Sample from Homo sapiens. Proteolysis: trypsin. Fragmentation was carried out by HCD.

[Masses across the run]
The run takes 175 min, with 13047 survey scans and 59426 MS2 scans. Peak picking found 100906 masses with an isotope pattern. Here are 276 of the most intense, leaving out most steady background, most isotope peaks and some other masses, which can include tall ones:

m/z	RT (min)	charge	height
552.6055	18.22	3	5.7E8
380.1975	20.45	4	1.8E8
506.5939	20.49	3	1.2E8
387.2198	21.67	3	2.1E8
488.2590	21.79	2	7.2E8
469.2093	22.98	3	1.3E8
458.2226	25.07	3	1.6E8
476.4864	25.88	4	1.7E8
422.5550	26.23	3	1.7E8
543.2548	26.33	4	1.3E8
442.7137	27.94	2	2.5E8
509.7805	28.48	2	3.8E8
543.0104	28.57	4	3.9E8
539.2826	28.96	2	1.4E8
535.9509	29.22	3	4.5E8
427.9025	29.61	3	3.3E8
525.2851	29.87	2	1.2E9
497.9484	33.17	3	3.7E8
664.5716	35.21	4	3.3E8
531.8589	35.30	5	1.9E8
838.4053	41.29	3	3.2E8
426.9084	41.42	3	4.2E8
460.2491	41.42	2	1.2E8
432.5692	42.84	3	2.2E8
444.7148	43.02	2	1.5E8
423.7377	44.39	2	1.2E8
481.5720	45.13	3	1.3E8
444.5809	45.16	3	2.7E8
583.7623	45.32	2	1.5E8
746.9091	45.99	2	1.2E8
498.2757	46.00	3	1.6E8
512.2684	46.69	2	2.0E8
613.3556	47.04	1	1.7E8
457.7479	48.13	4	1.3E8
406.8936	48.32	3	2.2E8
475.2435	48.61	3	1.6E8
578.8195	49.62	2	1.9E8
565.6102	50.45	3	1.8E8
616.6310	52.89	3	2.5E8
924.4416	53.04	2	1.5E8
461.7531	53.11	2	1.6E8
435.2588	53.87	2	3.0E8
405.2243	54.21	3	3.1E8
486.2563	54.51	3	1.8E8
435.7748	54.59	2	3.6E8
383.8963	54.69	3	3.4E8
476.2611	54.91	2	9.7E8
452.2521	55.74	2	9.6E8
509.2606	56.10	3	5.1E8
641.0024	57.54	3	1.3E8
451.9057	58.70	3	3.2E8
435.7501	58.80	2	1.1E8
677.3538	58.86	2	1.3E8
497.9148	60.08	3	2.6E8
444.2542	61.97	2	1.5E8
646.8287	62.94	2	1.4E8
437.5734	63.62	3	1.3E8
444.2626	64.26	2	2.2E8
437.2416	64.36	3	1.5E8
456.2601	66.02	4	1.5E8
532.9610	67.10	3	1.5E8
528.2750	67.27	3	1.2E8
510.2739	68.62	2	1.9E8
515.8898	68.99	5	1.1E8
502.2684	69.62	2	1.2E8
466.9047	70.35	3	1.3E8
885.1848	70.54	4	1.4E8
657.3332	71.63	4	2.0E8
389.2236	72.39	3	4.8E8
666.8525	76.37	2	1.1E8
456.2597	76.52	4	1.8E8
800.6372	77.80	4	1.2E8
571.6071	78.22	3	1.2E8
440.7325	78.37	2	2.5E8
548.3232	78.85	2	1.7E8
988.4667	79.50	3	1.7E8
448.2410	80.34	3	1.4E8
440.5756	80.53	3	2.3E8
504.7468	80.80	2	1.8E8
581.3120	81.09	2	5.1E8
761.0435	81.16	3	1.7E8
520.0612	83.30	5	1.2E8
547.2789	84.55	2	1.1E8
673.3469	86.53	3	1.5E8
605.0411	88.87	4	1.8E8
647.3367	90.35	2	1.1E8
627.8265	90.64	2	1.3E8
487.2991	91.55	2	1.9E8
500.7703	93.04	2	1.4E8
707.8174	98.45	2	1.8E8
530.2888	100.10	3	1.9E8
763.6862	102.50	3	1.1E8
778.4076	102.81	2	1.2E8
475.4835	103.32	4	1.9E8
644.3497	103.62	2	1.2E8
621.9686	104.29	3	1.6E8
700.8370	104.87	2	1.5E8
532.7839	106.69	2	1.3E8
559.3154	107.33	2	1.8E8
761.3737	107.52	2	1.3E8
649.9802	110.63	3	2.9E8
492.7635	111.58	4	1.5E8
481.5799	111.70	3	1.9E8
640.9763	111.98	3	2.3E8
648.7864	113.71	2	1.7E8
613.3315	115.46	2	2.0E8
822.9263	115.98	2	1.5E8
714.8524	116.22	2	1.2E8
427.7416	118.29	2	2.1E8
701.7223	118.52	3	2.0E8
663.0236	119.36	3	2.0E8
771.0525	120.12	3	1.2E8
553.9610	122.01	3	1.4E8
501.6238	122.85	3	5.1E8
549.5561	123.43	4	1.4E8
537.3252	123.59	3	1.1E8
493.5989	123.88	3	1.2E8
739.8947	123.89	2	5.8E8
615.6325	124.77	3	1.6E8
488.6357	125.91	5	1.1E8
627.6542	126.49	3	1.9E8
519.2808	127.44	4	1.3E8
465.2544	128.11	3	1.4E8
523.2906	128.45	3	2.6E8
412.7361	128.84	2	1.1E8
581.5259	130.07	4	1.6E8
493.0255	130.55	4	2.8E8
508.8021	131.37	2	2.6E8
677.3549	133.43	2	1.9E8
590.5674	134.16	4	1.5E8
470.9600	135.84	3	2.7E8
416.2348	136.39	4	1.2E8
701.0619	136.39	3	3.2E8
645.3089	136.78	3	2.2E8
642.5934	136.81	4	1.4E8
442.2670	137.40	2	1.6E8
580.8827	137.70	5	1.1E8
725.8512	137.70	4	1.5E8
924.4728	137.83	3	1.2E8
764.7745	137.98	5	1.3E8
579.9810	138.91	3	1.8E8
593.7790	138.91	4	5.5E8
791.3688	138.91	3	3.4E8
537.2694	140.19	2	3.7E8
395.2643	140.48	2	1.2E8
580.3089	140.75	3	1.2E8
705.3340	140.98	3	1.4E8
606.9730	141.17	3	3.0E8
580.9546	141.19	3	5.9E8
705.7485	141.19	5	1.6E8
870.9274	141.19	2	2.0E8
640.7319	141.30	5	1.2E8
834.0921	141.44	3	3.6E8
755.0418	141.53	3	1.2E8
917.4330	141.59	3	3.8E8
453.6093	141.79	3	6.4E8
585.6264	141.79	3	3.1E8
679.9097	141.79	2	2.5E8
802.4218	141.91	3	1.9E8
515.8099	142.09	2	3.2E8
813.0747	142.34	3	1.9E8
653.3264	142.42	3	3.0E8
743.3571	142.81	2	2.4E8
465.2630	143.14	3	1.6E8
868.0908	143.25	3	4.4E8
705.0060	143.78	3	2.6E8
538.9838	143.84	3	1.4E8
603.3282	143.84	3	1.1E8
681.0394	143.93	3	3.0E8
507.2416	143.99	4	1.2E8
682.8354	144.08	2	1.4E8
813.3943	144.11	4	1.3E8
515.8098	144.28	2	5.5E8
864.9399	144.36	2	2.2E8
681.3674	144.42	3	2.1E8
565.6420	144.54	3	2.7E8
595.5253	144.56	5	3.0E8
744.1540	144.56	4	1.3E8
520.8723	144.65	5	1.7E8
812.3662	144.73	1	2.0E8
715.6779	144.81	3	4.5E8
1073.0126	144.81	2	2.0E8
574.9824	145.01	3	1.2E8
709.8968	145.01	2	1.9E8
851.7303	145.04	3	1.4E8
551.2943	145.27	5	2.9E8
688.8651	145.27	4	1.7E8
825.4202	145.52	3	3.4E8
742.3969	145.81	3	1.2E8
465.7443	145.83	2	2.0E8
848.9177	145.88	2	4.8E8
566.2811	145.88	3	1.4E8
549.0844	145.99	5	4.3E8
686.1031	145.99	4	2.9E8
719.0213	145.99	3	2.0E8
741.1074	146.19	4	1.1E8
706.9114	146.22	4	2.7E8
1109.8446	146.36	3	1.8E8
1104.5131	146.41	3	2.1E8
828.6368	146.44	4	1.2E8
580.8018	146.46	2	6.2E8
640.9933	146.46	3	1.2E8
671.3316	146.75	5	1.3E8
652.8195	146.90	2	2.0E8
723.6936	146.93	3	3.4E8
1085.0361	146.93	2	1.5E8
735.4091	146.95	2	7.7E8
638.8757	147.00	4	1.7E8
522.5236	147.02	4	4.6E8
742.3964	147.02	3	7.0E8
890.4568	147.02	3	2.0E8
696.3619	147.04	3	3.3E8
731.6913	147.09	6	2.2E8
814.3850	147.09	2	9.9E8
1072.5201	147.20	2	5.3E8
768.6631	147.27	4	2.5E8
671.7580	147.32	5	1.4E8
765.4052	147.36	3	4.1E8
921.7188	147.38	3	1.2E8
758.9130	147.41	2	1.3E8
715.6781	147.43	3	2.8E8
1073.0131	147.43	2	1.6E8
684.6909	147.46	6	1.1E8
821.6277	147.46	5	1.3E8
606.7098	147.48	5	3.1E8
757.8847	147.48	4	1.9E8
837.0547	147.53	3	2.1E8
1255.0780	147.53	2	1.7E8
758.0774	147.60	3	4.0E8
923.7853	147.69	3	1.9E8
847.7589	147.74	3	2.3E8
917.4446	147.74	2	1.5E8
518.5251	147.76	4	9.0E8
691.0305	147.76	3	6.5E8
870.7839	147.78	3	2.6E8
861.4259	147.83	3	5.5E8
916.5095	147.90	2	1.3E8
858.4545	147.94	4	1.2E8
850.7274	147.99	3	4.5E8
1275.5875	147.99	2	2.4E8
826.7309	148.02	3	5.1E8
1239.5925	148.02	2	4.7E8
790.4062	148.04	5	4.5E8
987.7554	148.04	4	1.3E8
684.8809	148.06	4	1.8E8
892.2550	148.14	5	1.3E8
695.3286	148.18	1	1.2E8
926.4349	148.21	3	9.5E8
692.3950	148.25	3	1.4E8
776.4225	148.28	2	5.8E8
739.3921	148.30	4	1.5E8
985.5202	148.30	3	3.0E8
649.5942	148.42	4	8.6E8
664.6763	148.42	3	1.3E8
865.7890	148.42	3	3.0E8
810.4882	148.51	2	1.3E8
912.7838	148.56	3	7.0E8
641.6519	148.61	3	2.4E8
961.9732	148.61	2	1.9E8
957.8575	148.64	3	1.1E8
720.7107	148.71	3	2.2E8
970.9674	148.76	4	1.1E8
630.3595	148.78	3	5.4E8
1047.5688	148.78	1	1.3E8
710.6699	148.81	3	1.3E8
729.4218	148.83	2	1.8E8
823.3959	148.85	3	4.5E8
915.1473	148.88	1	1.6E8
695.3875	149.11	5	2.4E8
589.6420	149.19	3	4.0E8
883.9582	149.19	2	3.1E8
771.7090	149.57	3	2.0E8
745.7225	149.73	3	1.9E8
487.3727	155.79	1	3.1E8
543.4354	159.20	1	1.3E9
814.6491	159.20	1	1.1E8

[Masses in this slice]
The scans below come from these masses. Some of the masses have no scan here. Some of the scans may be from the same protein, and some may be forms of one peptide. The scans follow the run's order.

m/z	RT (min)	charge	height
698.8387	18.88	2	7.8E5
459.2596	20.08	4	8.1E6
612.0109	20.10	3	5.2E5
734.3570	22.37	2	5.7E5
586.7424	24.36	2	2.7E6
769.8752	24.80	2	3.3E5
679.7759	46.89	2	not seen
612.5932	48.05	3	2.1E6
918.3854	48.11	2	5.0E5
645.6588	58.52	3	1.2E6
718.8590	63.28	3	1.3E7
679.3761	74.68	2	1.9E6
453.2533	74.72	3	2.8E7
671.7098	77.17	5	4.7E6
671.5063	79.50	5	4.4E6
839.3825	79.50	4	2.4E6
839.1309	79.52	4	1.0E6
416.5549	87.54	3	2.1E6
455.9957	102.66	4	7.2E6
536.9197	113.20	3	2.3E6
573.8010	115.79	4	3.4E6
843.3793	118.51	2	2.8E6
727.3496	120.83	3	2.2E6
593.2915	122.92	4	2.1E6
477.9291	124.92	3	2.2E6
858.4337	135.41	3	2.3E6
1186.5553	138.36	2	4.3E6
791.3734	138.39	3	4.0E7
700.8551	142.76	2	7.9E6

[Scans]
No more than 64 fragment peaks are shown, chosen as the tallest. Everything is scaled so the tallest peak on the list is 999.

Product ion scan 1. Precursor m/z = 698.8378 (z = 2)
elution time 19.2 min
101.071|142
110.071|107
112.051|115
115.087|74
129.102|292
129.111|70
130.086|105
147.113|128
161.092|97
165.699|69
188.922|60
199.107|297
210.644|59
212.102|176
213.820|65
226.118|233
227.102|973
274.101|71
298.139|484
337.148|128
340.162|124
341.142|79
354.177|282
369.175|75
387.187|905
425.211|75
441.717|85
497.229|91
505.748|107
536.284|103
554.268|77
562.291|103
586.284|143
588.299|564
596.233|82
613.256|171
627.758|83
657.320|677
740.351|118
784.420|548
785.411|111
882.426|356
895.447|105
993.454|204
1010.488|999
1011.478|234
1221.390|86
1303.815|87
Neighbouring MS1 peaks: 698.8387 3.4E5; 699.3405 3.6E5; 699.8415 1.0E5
What each peak is:
imm Q 101.071
y2 161.092
int EAP 298.139
int PQQ 354.177
y4-H2O 369.175
y4 387.187
int APQQ 425.211
b8++ 441.717
y5-H2O 497.229
b9++ 505.748
b10++ 554.268
b5 586.284
b6 657.320
y7 740.351
b8 882.426
b9-NH3 993.454
b9 1010.488
Interpretation: KAQEEAPQQPEAA [very strong]

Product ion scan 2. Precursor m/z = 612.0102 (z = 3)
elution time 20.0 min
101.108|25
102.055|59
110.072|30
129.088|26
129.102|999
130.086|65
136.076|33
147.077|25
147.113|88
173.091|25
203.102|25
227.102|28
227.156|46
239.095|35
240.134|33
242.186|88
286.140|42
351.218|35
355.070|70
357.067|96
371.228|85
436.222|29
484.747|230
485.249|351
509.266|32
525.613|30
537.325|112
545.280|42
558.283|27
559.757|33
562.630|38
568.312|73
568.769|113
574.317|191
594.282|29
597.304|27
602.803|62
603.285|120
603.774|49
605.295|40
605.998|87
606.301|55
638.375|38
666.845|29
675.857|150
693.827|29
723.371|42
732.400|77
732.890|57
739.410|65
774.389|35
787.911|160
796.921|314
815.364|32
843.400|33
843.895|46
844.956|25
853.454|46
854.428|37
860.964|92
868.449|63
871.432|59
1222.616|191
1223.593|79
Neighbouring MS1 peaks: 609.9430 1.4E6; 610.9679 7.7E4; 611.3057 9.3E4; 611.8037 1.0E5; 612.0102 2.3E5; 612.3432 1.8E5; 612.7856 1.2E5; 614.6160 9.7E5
What each peak is:
imm K 101.108
imm E 102.055
imm H 110.072
y1-H2O 129.102
y1-NH3 130.086
y1 147.113
b2 242.186
b3 371.228
y4 537.325
y14+++ 574.317
y10-H2O++ 602.803
y5 638.375
y11++ 675.857
y12++ 732.400
y13-H2O++ 787.911
y13++ 796.921
y14++ 860.964
y10 1222.616
Interpretation: IKELKPEQETTPRHK [very strong]

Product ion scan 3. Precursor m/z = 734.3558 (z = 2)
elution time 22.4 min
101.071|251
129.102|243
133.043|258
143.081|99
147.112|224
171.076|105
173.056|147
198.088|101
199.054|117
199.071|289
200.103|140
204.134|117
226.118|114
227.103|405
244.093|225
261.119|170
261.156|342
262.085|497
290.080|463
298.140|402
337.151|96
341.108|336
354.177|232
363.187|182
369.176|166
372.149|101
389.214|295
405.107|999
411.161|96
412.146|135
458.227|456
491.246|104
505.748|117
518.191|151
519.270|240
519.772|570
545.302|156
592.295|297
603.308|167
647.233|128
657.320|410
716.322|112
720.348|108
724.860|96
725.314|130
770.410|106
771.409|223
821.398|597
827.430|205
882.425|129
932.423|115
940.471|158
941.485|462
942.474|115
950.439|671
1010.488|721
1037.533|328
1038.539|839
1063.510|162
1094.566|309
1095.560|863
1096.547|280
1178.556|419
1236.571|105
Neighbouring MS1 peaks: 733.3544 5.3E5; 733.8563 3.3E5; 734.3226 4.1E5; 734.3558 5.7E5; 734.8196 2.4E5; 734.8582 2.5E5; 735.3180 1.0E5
Relative to scan 1, the neutral mass is about 71.04 Da heavier. Recurring here: that scan's b6, b8, b9 and b9++. Shifted by that mass: that scan's y4 to 458.227 (y5 here).
What each peak is:
imm Q 101.071
y2-H2O 143.081
b7-NH3++ 369.176
y5 458.227
b9++ 505.748
b6 657.320
b8 882.425
b9 1010.488
b11 1236.571
Interpretation: KAQEEAPQQPEAAA [moderate]

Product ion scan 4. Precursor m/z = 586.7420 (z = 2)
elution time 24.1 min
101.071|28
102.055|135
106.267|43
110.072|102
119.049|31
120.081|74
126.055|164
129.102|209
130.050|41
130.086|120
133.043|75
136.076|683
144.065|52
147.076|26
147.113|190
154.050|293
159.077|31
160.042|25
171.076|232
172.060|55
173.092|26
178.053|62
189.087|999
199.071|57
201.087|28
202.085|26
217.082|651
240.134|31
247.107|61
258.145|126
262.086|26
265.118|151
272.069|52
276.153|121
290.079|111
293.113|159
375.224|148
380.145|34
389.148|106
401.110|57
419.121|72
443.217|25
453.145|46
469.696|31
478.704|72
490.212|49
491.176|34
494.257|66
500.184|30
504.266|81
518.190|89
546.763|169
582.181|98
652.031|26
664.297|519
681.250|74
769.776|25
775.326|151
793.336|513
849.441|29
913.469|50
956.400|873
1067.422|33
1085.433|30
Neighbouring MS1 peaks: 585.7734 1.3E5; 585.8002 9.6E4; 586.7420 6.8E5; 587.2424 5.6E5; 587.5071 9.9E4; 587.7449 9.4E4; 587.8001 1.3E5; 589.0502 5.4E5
What each peak is:
imm E 102.055
y1-H2O 129.102
y1-NH3 130.086
imm C(cam) 133.043
imm Y 136.076
y1 147.113
a2 189.087
b2-H2O 199.071
b2 217.082
y2-H2O 258.145
int EC[Carbamidomethyl]-CO 262.086
int EY-CO 265.118
int EC[Carbamidomethyl]-H2O 272.069
y2 276.153
int EC[Carbamidomethyl] 290.079
int EY 293.113
y3 375.224
b3 380.145
int C[Carbamidomethyl]EV 389.148
int EC[Carbamidomethyl]E-H2O 401.110
int EC[Carbamidomethyl]E 419.121
int YEC[Carbamidomethyl] 453.145
y7-H2O++ 469.696
y7++ 478.704
b4-H2O 491.176
y4 504.266
int EC[Carbamidomethyl]EV 518.190
y5 664.297
y6-H2O 775.326
y6 793.336
y7 956.400
y8 1085.433
Interpretation: SEYEC[Carbamidomethyl]EVEK [very strong]

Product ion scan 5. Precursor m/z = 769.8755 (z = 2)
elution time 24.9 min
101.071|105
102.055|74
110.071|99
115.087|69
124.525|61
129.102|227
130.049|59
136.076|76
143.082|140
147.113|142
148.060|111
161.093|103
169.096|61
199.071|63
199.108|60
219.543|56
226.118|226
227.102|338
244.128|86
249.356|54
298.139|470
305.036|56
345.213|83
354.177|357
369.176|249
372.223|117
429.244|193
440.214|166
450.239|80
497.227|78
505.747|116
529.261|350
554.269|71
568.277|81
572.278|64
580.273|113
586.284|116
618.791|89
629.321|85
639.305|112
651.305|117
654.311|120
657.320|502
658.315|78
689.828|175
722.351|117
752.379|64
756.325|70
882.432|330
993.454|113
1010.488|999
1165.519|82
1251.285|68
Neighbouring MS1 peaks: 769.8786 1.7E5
Relative to scan 1, the neutral mass is about 142.08 Da heavier. Recurring here: scan 1's b5, b6, b8, b9, b9++, b10++ and y2. Moved by the same mass: that scan's y4 to 529.261 (y6 here).
What each peak is:
imm Q 101.071
imm E 102.055
y2-H2O 143.082
y2 161.093
int AP 169.096
int PE-CO 199.108
int PQ 226.118
int PE 227.102
int EAP 298.139
int PQQ 354.177
b7-NH3++ 369.176
b4-NH3 440.214
b9-NH3++ 497.227
b9++ 505.747
y6 529.261
b10++ 554.269
b5-H2O 568.277
int PQQPE 580.273
b5 586.284
b11++ 618.791
a6 629.321
b6-H2O 639.305
int PQQPEA 651.305
b12++ 654.311
b6 657.320
b13++ 689.828
b8 882.432
b9-NH3 993.454
b9 1010.488
Interpretation: KAQEEAPQQPEAAAA [very strong]

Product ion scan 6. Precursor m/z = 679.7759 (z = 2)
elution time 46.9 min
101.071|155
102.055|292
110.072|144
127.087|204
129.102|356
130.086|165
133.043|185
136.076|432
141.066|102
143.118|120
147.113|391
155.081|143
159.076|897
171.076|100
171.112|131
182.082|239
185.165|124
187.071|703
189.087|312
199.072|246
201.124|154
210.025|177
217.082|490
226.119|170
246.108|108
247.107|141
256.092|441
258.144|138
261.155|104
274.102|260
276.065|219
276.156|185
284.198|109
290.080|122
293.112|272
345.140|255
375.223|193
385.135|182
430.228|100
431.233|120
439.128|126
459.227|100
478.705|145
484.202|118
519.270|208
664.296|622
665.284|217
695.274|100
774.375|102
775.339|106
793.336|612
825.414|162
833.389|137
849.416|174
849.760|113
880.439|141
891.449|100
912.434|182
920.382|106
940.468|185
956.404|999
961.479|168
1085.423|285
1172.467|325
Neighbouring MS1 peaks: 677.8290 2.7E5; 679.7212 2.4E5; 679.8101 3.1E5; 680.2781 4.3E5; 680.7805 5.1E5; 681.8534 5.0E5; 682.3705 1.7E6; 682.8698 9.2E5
Relative to scan 4, this peptide measures about 186.07 Da heavier. Shared peaks include that scan's y1, y2, y3, y5, y6, y7 and y7++.
What each peak is:
imm E 102.055
y1-H2O 129.102
y1-NH3 130.086
imm C(cam) 133.043
imm Y 136.076
y1 147.113
a2 159.076
b2 187.071
int SE-CO 189.087
int SE-H2O 199.072
int SE 217.082
a3 246.108
b3-H2O 256.092
y2-H2O 258.144
b3 274.102
y2 276.156
int EC[Carbamidomethyl] 290.080
int EY 293.112
y3 375.223
b4-H2O 385.135
y7++ 478.705
y5 664.296
y6 793.336
y7 956.404
y9 1172.467
Interpretation: DASEYEC[Carbamidomethyl]EVEK [very strong]

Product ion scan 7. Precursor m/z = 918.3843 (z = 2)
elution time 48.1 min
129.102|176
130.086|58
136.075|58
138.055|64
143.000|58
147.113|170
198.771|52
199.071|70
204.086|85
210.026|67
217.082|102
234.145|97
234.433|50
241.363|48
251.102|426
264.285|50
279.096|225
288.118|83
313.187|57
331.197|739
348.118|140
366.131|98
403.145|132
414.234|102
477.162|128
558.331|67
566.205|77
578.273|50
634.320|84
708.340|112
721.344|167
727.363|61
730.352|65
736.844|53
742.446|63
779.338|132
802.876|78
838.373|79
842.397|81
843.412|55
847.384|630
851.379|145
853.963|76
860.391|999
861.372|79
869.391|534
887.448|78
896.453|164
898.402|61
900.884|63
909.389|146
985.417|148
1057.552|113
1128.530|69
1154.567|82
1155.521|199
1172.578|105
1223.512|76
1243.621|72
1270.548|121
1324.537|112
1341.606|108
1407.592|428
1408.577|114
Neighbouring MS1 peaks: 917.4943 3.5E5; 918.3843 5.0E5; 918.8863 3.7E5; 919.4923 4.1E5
What each peak is:
y1-H2O 129.102
y1-NH3 130.086
imm Y 136.075
y1 147.113
int SE-H2O 199.071
int SE 217.082
y2 234.145
a2 251.102
b2 279.096
int SEA 288.118
y3-H2O 313.187
y3 331.197
b3-H2O 348.118
b3 366.131
int SEAD 403.145
y4-H3PO4 414.234
b4-H2O 477.162
b5 566.205
y10++ 578.273
y14-H3PO4++ 730.352
y14++ 779.338
precursor-H3PO4++ 869.391
y8-H3PO4 887.448
y7 898.402
precursor-H2O++ 909.389
y8 985.417
y10-H3PO4 1057.552
y10 1155.521
y11-H3PO4 1172.578
b11 1223.512
y12-H3PO4 1243.621
y11 1270.548
y12 1341.606
b13-H3PO4 1407.592
Interpretation: DYSEADGLSERTT[Phospho]PSK [strong]

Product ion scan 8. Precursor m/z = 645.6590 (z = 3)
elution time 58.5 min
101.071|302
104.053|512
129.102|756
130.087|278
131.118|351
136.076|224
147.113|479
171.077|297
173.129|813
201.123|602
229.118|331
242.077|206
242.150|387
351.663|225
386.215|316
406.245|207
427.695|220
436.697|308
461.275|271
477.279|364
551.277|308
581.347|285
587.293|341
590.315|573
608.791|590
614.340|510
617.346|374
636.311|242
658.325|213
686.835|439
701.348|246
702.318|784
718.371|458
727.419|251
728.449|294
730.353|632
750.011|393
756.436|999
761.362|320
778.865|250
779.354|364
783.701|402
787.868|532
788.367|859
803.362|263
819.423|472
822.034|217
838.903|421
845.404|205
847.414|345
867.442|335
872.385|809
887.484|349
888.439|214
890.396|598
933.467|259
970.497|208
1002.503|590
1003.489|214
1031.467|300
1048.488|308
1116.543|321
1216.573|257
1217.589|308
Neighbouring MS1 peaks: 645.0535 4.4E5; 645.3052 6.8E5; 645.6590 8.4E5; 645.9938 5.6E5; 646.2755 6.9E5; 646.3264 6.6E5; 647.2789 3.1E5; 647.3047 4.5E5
What each peak is:
imm Q 101.071
imm M 104.053
y1-H2O 129.102
y1-NH3 130.087
y1 147.113
b2 242.150
int QTR 386.215
y4 461.275
b5-NH3 581.347
y5 590.315
y6-NH3 701.348
y6 718.371
b7 756.436
y14-NH3++ 788.367
y7 819.423
y15-NH3++ 838.903
y15++ 847.414
b8 887.484
y8 933.467
b9 1002.503
y9-NH3 1031.467
y9 1048.488
b10 1116.543
b11 1217.589
Interpretation: LQTRVSAMDNTQENSLK [very strong]

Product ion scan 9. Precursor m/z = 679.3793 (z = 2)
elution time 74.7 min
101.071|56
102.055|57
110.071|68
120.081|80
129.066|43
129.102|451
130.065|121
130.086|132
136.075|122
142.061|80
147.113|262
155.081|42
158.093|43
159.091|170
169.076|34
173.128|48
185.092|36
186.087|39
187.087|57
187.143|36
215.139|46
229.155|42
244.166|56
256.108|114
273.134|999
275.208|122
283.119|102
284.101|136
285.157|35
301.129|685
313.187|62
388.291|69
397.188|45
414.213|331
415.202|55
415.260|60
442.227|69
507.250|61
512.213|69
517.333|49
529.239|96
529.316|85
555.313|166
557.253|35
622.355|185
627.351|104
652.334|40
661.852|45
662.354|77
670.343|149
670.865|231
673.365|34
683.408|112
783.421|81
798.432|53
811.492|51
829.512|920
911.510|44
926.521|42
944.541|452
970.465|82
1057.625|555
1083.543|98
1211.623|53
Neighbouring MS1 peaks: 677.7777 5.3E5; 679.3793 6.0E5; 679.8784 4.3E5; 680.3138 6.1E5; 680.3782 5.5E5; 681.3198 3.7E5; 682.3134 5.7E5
What each peak is:
imm E 102.055
y1-H2O 129.102
y1-NH3 130.086
y1 147.113
imm W 159.091
int PS 185.092
a2 273.134
y2 275.208
b2-H2O 283.119
b2-NH3 284.101
b2 301.129
int PSK 313.187
y3 388.291
b3-NH3 397.188
b3 414.213
y7++ 415.260
int PSKE 442.227
b4-NH3 512.213
y4 517.333
b4 529.239
y9++ 529.316
int PSKEI 555.313
y10++ 622.355
precursor-NH3++ 670.865
int PSKEIK 683.408
y7 829.512
y8-H2O 926.521
y8 944.541
b8 970.465
y9 1057.625
b9 1083.543
Interpretation: NWLDPSKEIKK [very strong]

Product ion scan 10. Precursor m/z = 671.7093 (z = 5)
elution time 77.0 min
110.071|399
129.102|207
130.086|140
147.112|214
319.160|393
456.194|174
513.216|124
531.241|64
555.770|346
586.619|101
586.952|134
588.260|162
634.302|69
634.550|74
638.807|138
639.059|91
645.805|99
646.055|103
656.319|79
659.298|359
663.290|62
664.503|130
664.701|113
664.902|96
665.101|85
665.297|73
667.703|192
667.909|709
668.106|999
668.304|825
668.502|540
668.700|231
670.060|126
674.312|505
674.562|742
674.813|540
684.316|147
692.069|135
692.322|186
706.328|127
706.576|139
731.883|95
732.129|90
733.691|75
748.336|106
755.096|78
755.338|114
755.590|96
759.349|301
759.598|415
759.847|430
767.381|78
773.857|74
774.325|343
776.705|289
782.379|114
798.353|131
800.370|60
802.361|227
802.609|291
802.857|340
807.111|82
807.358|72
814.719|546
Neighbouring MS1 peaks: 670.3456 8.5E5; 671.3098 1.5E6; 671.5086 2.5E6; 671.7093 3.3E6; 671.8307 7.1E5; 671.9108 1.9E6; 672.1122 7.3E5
What each peak is:
imm H 110.071
y1-H2O 129.102
y1-NH3 130.086
y1 147.112
y3 319.160
y9++ 456.194
y10++ 513.216
y5 531.241
b9++ 555.770
b15+++ 586.619
b15+++ M+1 586.952
y6 588.260
y7 659.298
precursor-H2O^5 667.703
precursor-NH3^5 667.909
precursor-NH3^5 M+1 668.106
precursor-NH3^5 M+2 668.304
precursor-NH3^5 M+3 668.502
b12++ 684.316
b20+++ 733.691
y22+++ 748.336
y8 774.325
b21+++ 776.705
y16++ 798.353
b22+++ 814.719
Interpretation: RYTMSRSLDGAEFSRPASVSENHDAGPDGDK selected as M+2 [strong]

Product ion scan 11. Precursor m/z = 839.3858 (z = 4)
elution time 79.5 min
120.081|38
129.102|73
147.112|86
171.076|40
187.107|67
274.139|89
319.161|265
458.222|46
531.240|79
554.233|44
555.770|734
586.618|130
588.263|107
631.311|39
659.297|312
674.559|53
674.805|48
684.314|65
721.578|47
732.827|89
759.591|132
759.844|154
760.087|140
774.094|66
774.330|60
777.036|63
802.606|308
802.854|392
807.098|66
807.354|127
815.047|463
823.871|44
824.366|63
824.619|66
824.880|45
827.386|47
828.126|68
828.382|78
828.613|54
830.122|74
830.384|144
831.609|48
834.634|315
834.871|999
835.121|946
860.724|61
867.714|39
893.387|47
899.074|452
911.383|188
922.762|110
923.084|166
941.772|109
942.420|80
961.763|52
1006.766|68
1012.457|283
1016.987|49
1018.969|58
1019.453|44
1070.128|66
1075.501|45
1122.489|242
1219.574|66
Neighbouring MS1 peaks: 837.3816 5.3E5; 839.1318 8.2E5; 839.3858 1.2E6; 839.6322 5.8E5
What each peak is:
imm F 120.081
y1-H2O 129.102
y1 147.112
int SVS 274.139
y3 319.161
y5 531.240
b9++ 555.770
b15+++ 586.618
y6 588.263
y7 659.297
b12++ 684.314
y8 774.330
y24+++ 824.366
precursor-NH3++++ 834.634
y9 911.383
Interpretation: RYTMSRSLDGAEFSRPASVSENHDAGPDGDK selected as M+2 [weak]; or RYTMSRSLDGAEFSRPASVSEN[Deamidated]HDAGPDGDK selected as M+1 [very weak]
Either deamidation, or the instrument picked a heavier isotope.

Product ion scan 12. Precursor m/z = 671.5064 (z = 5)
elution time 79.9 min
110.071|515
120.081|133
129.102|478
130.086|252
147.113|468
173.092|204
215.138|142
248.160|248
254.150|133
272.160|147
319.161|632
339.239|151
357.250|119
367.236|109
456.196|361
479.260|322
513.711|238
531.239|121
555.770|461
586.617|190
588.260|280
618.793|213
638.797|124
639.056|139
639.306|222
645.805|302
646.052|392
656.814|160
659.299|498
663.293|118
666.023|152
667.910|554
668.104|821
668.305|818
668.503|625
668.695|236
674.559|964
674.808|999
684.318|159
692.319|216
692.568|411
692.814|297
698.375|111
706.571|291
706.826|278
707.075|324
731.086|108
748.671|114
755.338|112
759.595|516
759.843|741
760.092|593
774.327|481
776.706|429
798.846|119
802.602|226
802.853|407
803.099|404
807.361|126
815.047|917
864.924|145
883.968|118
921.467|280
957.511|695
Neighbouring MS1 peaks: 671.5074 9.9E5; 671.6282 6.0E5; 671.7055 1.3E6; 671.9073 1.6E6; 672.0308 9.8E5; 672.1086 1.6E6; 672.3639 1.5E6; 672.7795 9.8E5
What each peak is:
imm H 110.071
imm F 120.081
y1-H2O 129.102
y1-NH3 130.086
y1 147.113
y3 319.161
y9++ 456.196
y10++ 513.711
y5 531.239
b9++ 555.770
b15+++ 586.617
y6 588.260
y7 659.299
precursor-H2O^5 667.910
precursor-NH3^5 668.104
precursor-NH3^5 M+1 668.305
precursor-NH3^5 M+2 668.503
b12++ 684.318
y22+++ 748.671
y8 774.327
b21+++ 776.706
y16++ 798.846
b22+++ 815.047
Interpretation: RYTMSRSLDGAEFSRPASVSEN[Deamidated]HDAGPDGDK [strong]

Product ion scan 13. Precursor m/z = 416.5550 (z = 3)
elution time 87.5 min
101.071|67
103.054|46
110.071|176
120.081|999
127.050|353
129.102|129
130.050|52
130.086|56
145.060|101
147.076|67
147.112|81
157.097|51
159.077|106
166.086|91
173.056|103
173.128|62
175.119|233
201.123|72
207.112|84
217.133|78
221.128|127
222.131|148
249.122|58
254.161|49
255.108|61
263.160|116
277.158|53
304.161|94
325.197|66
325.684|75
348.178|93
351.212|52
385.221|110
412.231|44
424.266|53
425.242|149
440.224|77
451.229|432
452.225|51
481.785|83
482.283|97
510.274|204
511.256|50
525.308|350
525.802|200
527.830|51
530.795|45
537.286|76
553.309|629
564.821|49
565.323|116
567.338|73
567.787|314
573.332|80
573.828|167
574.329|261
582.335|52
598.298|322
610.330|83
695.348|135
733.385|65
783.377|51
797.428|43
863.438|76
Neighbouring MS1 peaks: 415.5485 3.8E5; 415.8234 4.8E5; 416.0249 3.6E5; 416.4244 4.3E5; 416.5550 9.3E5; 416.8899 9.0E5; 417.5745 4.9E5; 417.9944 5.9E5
What each peak is:
imm F 120.081
y1 175.119
a2 201.123
int RP 254.161
b5++ 277.158
y2 304.161
int RPA 325.197
b6++ 325.684
y5++ 348.178
b3 385.221
int DRPA 440.224
y3 451.229
y8++ 510.274
b5 553.309
y9++ 567.787
y4 598.298
y5 695.348
b7 797.428
y7 863.438
Interpretation: IDRPAPFFER [very strong]

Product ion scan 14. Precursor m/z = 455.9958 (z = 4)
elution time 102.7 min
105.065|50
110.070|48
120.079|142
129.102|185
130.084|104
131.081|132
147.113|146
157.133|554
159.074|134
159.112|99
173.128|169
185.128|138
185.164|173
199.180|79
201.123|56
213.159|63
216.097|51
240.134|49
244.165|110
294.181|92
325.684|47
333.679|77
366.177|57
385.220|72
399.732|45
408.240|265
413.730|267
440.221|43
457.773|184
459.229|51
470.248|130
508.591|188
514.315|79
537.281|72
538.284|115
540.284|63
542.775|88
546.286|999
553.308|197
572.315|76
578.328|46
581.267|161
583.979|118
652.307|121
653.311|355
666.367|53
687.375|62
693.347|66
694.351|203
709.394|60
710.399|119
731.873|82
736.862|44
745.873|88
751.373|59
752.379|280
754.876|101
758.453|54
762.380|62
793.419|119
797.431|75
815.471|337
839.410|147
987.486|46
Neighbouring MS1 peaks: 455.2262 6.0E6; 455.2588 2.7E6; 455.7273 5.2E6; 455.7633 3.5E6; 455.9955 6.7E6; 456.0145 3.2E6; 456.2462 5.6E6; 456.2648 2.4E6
What each peak is:
imm F 120.079
y1-H2O 129.102
y1-NH3 130.084
y1 147.113
a2 157.133
b2 185.128
int IDR 385.220
int DRPA 440.221
y12+++ 470.248
y13+++ 508.591
y9++ 542.775
y14+++ 546.286
y15+++ 583.979
y6 693.347
y13++ 762.380
y8 987.486
Interpretation: ALIDRPAPFFERSSSK [very strong]

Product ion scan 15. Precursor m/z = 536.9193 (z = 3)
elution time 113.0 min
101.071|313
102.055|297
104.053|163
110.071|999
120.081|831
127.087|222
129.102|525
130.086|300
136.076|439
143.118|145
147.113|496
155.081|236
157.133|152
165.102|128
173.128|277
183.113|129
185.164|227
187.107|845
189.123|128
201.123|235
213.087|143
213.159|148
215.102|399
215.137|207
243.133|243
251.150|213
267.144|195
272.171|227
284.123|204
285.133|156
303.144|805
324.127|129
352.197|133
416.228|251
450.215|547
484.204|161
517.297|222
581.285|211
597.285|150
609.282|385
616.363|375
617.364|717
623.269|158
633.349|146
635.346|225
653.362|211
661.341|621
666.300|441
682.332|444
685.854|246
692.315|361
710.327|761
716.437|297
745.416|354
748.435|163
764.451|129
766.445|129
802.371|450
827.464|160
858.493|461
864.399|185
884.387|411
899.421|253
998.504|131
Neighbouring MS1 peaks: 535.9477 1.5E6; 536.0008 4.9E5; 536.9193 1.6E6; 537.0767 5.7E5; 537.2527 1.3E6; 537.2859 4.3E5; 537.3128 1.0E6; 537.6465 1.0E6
What each peak is:
imm E 102.055
imm M 104.053
imm H 110.071
imm F 120.081
imm Y 136.076
int PGE 284.123
y2-H2O 285.133
y2 303.144
y3 416.228
y8++ 450.215
int PGEAE 484.204
a5 581.285
int PGEAEI 597.285
b5 609.282
a6 682.332
b6-H2O 692.315
b6 710.327
y7 802.371
b8 864.399
y8 899.421
Interpretation: TYRGMTPGEAEIHF [strong]

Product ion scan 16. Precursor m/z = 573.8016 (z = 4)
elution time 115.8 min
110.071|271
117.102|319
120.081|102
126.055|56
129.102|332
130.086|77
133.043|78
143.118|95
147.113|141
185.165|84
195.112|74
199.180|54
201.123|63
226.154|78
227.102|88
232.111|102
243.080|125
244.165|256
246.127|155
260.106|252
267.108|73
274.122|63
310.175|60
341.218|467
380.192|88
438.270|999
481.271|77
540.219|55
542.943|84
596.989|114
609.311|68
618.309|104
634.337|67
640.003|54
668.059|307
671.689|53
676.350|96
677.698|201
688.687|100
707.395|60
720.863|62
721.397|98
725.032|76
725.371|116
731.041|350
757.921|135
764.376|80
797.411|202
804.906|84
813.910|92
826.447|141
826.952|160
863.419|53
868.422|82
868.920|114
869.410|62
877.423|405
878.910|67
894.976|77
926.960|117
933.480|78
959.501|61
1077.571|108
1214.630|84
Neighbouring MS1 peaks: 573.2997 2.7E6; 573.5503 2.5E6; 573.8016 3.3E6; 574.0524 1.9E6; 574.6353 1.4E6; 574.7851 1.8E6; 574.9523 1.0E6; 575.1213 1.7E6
What each peak is:
imm H 110.071
imm F 120.081
y1-H2O 129.102
y1-NH3 130.086
imm C(cam) 133.043
y1 147.113
int PP 195.112
y2-H2O 226.154
int PE 227.102
a2 232.111
y2 244.165
int C[Carbamidomethyl]I-CO 246.127
b2 260.106
int EH 267.108
int C[Carbamidomethyl]I 274.122
y3 341.218
int IEH 380.192
y4 438.270
int C[Carbamidomethyl]IEH 540.219
b13+++ 542.943
y15+++ 596.989
b15+++ 618.309
y16+++ 640.003
y17+++ 677.698
y12++ 707.395
b11++ 720.863
y18+++ 731.041
y13++ 757.921
b13-H2O++ 804.906
b13++ 813.910
y14++ 826.447
y14++ M+1 826.952
y15++ 894.976
b15++ 926.960
y16++ 959.501
Interpretation: VC[Carbamidomethyl]IEHHTFFRLVSPEPPPK selected as M+2 [very strong]

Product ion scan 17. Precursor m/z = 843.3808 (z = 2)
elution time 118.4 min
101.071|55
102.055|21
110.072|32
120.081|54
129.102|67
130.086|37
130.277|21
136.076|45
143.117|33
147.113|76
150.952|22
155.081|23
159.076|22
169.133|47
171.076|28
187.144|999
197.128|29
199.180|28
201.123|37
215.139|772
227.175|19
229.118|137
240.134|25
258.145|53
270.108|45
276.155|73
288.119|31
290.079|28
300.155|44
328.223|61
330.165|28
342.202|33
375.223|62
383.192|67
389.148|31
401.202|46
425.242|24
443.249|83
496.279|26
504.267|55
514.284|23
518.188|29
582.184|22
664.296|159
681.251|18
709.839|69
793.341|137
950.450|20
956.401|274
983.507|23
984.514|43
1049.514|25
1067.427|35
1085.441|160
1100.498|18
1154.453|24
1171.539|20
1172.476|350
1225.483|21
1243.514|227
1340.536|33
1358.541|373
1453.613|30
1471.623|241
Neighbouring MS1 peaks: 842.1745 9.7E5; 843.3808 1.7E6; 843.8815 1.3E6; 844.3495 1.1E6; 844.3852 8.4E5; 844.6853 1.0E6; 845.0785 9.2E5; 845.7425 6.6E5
Compared with scan 6, this peptide measures about 327.21 Da heavier. Shared peaks include scan 6's y1, y2, y3, y5, y6, y7 and y9. Shifted by that mass: that scan's b2 to 514.284 (b5 here).
What each peak is:
imm E 102.055
y1-H2O 129.102
y1-NH3 130.086
imm Y 136.076
y1 147.113
int AS 159.076
a2 187.144
b2-H2O 197.128
int LL-CO 199.180
int LD-CO 201.123
b2 215.139
int LL 227.175
int LD 229.118
y2-H2O 258.145
int ASE-H2O 270.108
y2 276.155
int ASE 288.119
int EC[Carbamidomethyl] 290.079
int LDA 300.155
b3 328.223
int LLD 342.202
y3 375.223
int C[Carbamidomethyl]EV 389.148
b4-H2O 425.242
b4 443.249
b5-H2O 496.279
y4 504.267
b5 514.284
int EC[Carbamidomethyl]EV 518.188
int EYEC[Carbamidomethyl] 582.184
y5 664.296
y6 793.341
y7 956.401
y8-H2O 1067.427
y8 1085.441
y9 1172.476
y10 1243.514
y11-H2O 1340.536
y11 1358.541
y12-H2O 1453.613
y12 1471.623
Interpretation: TLLDASEYEC[Carbamidomethyl]EVEK [very strong]

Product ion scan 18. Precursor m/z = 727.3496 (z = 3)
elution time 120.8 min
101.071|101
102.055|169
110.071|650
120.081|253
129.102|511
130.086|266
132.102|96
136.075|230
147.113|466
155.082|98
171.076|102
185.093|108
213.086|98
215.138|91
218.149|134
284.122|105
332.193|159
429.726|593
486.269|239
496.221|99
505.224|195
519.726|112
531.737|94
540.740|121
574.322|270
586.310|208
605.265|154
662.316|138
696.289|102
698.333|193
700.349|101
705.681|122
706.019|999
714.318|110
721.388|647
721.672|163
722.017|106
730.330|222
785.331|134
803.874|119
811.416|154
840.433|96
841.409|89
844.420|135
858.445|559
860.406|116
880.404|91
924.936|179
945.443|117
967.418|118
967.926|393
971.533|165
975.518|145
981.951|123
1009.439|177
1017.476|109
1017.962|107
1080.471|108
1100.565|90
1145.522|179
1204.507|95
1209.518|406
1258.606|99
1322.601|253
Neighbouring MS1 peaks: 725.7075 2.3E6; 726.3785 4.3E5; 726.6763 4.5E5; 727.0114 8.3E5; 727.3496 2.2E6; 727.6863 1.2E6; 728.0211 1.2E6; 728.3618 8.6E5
What each peak is:
imm E 102.055
imm H 110.071
imm F 120.081
y1-H2O 129.102
y1-NH3 130.086
imm Y 136.075
y1 147.113
int PG 155.082
y2 218.149
int PGE 284.122
y3 332.193
y7++ 429.726
y8++ 486.269
b9-H2O++ 496.221
b9++ 505.224
b10-H2O++ 531.737
b10++ 540.740
y5 574.322
y10++ 586.310
b11++ 605.265
precursor-CH4SO+++ 706.019
y6 721.388
precursor-NH3+++ 721.672
b13++ 730.330
b14++ 803.874
y7-H2O 840.433
y7-NH3 841.409
y7 858.445
b15++ 860.406
b8 880.404
b16++ 924.936
b9-CH4SO 945.443
y8 971.533
b17++ 981.951
b9 1009.439
b18++ 1017.476
b10 1080.471
y9 1100.565
b11-CH4SO 1145.522
b11 1209.518
b12-CH4SO 1258.606
b12 1322.601
Interpretation: TYRGM[Oxidation]TPGEAEIHFLENAK [very strong]

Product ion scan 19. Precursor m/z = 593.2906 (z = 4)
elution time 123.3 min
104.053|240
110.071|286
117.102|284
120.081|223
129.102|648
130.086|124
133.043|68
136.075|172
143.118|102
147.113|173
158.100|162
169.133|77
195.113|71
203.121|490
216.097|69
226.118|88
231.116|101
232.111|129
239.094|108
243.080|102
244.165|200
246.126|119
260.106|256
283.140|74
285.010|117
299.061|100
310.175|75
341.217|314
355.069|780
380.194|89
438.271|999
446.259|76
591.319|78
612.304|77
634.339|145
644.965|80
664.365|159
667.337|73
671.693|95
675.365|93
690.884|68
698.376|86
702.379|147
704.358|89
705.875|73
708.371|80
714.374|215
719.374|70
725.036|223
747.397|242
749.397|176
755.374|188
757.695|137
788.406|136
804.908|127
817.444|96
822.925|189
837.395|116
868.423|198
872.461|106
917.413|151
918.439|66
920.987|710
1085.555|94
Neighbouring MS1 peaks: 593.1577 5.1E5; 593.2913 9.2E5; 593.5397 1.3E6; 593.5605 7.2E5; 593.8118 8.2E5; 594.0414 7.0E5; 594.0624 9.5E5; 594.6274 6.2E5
What each peak is:
imm H 110.071
imm F 120.081
y1-H2O 129.102
y1-NH3 130.086
imm C(cam) 133.043
y1 147.113
a2 232.111
y2 244.165
b2 260.106
y3 341.217
int IEH 380.194
y4 438.271
b15+++ 644.965
y6 664.365
y17+++ 704.358
y18+++ 757.695
b13-H3PO4++ 804.908
y14-H3PO4++ 817.444
Interpretation: VC[Carbamidomethyl]IEHHTFFRLVS[Phospho]PEPPPK [moderate]

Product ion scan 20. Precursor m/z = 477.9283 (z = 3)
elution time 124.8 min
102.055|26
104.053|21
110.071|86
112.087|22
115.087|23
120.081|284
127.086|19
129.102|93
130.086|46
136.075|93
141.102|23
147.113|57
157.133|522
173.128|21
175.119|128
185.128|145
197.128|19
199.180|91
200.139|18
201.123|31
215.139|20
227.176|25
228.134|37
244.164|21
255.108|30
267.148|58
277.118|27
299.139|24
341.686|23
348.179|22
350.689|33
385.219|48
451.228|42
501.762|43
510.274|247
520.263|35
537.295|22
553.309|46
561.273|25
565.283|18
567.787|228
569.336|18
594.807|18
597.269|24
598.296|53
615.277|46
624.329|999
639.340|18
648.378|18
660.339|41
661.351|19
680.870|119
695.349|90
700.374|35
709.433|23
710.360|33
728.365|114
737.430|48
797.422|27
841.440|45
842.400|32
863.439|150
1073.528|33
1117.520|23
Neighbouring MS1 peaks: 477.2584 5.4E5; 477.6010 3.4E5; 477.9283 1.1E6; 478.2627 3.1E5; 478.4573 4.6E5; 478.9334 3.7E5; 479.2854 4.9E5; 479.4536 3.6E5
Against scan 13, this peptide measures about 184.12 Da heavier. The peaks in common include scan 13's y1, y3, y4, y5, y5++, y7, y8++ and y9++. Shifted by that mass: that scan's b3 to 569.336 (b5 here), b5 to 737.430 (b7 here).
What each peak is:
imm E 102.055
imm R-NH3 112.087
imm F 120.081
a2 157.133
y1 175.119
b2 185.128
int LI-CO 199.180
int LI 227.176
int FE 277.118
y5++ 348.179
int IDR 385.219
y3 451.228
y8-NH3++ 501.762
y8++ 510.274
y9++ 567.787
b5 569.336
y4 598.296
y10++ 624.329
b6-H2O 648.378
y11++ 680.870
y5 695.349
a7 709.433
b7 737.430
y7 863.439
Interpretation: ALIDRPAPFFER [very strong]

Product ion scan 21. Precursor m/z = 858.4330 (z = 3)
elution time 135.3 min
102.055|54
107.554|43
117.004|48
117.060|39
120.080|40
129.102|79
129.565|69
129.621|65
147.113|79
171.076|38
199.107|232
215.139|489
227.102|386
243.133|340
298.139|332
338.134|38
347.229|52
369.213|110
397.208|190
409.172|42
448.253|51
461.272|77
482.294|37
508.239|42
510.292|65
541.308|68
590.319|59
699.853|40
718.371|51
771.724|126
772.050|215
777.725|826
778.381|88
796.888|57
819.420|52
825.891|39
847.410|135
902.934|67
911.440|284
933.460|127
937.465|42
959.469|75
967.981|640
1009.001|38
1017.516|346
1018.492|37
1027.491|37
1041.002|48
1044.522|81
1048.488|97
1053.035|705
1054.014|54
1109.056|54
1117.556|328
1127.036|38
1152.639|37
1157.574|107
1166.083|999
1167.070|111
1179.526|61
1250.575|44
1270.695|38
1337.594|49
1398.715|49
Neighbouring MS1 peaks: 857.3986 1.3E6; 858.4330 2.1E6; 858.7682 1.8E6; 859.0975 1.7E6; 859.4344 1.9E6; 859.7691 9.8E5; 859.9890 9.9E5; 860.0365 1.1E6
Compared with scan 8, the neutral mass is about 638.32 Da heavier. Shared peaks include that scan's y1, y4, y5, y6, y7, y8, y9 and y15++.
What each peak is:
imm E 102.055
y1-H2O 129.102
y1 147.113
int EP-CO 199.107
a2 215.139
int EP 227.102
b2 243.133
int PEA 298.139
y3 347.229
int PEAV 397.208
y4 461.272
int PEAVL 510.292
y5 590.319
y6 718.371
y21+++ 777.725
y14++ 796.888
y7 819.420
y15++ 847.410
y16-NH3++ 902.934
y16++ 911.440
y8 933.460
y17-NH3++ 959.469
y17++ 967.981
y18-NH3++ 1009.001
y18++ 1017.516
y19-NH3++ 1044.522
y9 1048.488
y19++ 1053.035
y20++ 1117.556
y21++ 1166.083
y10 1179.526
y11 1250.575
y12 1337.594
Interpretation: IEPEAVLQTRVSAMDNTQENSLK [very strong]

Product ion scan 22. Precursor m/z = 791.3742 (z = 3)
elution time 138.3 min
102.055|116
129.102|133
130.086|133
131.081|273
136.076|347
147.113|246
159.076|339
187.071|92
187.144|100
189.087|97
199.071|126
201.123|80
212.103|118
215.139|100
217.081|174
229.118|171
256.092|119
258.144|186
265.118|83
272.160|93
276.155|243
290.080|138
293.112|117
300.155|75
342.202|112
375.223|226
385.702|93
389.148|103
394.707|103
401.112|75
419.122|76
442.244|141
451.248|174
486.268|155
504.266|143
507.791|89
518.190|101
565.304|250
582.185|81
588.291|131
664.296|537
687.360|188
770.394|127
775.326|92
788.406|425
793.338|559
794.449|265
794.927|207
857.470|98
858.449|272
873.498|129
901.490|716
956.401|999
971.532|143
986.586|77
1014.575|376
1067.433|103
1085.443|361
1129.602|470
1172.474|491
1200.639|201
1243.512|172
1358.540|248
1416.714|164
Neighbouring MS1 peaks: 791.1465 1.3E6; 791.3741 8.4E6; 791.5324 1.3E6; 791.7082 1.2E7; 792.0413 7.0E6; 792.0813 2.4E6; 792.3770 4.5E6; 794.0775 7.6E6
Against scan 17, the neutral mass is about 686.35 Da heavier. Shared peaks include scan 17's y4, y5, y6, y7, y8, y9, y10 and y11. Shifted by that mass: that scan's b2 to 901.490 (b8 here), b3 to 1014.575 (b9 here), b4 to 1129.602 (b10 here), b5 to 1200.639 (b11 here).
What each peak is:
imm E 102.055
y1-H2O 129.102
y1-NH3 130.086
a2 131.081
imm Y 136.076
y1 147.113
b2 159.076
int DA 187.071
int TL-CO 187.144
int SE-CO 189.087
int SE-H2O 199.071
int VT 201.123
int TL 215.139
int SE 217.081
int LD 229.118
y2-H2O 258.144
int EY-CO 265.118
b3 272.160
y2 276.155
int EC[Carbamidomethyl] 290.080
int EY 293.112
int LDA 300.155
int LLD 342.202
y3 375.223
b7-H2O++ 385.702
int C[Carbamidomethyl]EV 389.148
b7++ 394.707
int EC[Carbamidomethyl]E-H2O 401.112
int EC[Carbamidomethyl]E 419.122
b8-H2O++ 442.244
b8++ 451.248
y4 504.266
b9++ 507.791
int EC[Carbamidomethyl]EV 518.190
b10++ 565.304
int EYEC[Carbamidomethyl] 582.185
b5 588.291
y5 664.296
b6 687.360
b7-H2O 770.394
y6-H2O 775.326
b7 788.406
y6 793.338
a8 873.498
b8 901.490
y7 956.401
a9 986.586
b9 1014.575
y8-H2O 1067.433
y8 1085.443
b10 1129.602
y9 1172.474
b11 1200.639
y10 1243.512
y11 1358.540
b13 1416.714
Interpretation: SAIC[Carbamidomethyl]RVTLLDASEYEC[Carbamidomethyl]EVEK [very strong]

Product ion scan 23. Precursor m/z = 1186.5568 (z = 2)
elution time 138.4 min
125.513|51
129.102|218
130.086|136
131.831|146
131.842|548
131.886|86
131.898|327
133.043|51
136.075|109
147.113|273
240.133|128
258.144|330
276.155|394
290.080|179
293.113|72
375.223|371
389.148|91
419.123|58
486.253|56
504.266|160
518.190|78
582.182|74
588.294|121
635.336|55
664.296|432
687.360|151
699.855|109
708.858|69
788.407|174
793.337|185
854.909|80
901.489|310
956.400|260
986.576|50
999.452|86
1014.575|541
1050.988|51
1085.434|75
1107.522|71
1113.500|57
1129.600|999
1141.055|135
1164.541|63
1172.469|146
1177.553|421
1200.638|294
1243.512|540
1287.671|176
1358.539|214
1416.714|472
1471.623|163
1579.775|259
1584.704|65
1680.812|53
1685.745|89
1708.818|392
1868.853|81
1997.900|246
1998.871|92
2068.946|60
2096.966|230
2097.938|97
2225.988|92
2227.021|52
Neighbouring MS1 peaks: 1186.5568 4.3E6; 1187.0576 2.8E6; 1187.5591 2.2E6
The same neutral mass as scan 22, in a different charge state and at about the same time. Recurring here: scan 22's y4, y5, y6, y7, y8, y9, y10 and y11.
What each peak is:
y1-H2O 129.102
y1-NH3 130.086
imm C(cam) 133.043
imm Y 136.075
y1 147.113
y2-H2O 258.144
y2 276.155
int EC[Carbamidomethyl] 290.080
int EY 293.113
y3 375.223
int C[Carbamidomethyl]EV 389.148
int EC[Carbamidomethyl]E 419.123
y4-H2O 486.253
y4 504.266
int EC[Carbamidomethyl]EV 518.190
int EYEC[Carbamidomethyl] 582.182
b5 588.294
b12-H2O++ 635.336
y5 664.296
b6 687.360
b13-H2O++ 699.855
b13++ 708.858
b7 788.407
y6 793.337
b15++ 854.909
b8 901.489
y7 956.400
a9 986.576
b17++ 999.452
b9 1014.575
y17++ 1050.988
y8 1085.434
y18++ 1107.522
b19++ 1113.500
b10 1129.600
y9 1172.469
precursor-H2O++ 1177.553
b11 1200.638
y10 1243.512
b12 1287.671
y11 1358.539
b13 1416.714
y12 1471.623
b14 1579.775
y13 1584.704
y14 1685.745
b15 1708.818
b16 1868.853
b17 1997.900
b18 2096.966
b19 2225.988
Interpretation: SAIC[Carbamidomethyl]RVTLLDASEYEC[Carbamidomethyl]EVEK [very strong]

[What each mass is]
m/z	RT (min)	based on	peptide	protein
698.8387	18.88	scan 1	KAQEEAPQQPEAA	EPB41L1
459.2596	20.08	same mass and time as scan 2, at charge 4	IKELKPEQETTPRHK	EPB41L1
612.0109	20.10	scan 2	IKELKPEQETTPRHK	EPB41L1
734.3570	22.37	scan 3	KAQEEAPQQPEAAA (uncertain)	EPB41L1, if the peptide is right
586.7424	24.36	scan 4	SEYEC[Carbamidomethyl]EVEK	EPB41L1
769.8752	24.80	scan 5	KAQEEAPQQPEAAAA	EPB41L1
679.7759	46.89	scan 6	DASEYEC[Carbamidomethyl]EVEK	EPB41L1
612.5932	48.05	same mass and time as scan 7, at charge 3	DYSEADGLSERTT[Phospho]PSK	EPB41L1
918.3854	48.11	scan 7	DYSEADGLSERTT[Phospho]PSK	EPB41L1
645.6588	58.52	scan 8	LQTRVSAMDNTQENSLK	a variant or close relative of EPB41L1
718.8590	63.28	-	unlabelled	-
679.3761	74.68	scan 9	NWLDPSKEIKK	EPB41L1
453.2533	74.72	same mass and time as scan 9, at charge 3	NWLDPSKEIKK	EPB41L1
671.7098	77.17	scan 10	RYTMSRSLDGAEFSRPASVSENHDAGPDGDK selected as M+2	EPB41L1
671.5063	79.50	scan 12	RYTMSRSLDGAEFSRPASVSEN[Deamidated]HDAGPDGDK	EPB41L1
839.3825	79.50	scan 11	RYTMSRSLDGAEFSRPASVSENHDAGPDGDK selected as M+2 (uncertain)	EPB41L1
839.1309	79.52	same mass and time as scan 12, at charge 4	RYTMSRSLDGAEFSRPASVSEN[Deamidated]HDAGPDGDK	EPB41L1
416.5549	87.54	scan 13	IDRPAPFFER	EPB41L1
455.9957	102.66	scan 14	ALIDRPAPFFERSSSK	EPB41L1
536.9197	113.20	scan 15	TYRGMTPGEAEIHF	EPB41L1
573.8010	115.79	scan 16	VC[Carbamidomethyl]IEHHTFFRLVSPEPPPK selected as M+2	EPB41L1
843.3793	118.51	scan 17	TLLDASEYEC[Carbamidomethyl]EVEK	EPB41L1
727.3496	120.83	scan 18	TYRGM[Oxidation]TPGEAEIHFLENAK	EPB41L1
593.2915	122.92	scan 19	VC[Carbamidomethyl]IEHHTFFRLVS[Phospho]PEPPPK (uncertain)	EPB41L1, if the peptide is right
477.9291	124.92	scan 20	ALIDRPAPFFER	EPB41L1
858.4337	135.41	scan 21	IEPEAVLQTRVSAMDNTQENSLK	a variant or close relative of EPB41L1
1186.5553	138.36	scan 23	SAIC[Carbamidomethyl]RVTLLDASEYEC[Carbamidomethyl]EVEK	EPB41L1
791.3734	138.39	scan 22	SAIC[Carbamidomethyl]RVTLLDASEYEC[Carbamidomethyl]EVEK	EPB41L1
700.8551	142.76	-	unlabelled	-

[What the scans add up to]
- Scans 1, 2, 4, 5, 6, 7, 8, 9, 10, 11, 12, 13, 14, 15, 16, 17, 18, 20, 21, 22 and 23: 18 peptides of Band 4.1-like protein 1 (EPB41L1, Q9H4G0) or of its close relatives. Scans 3 and 19 may belong here too.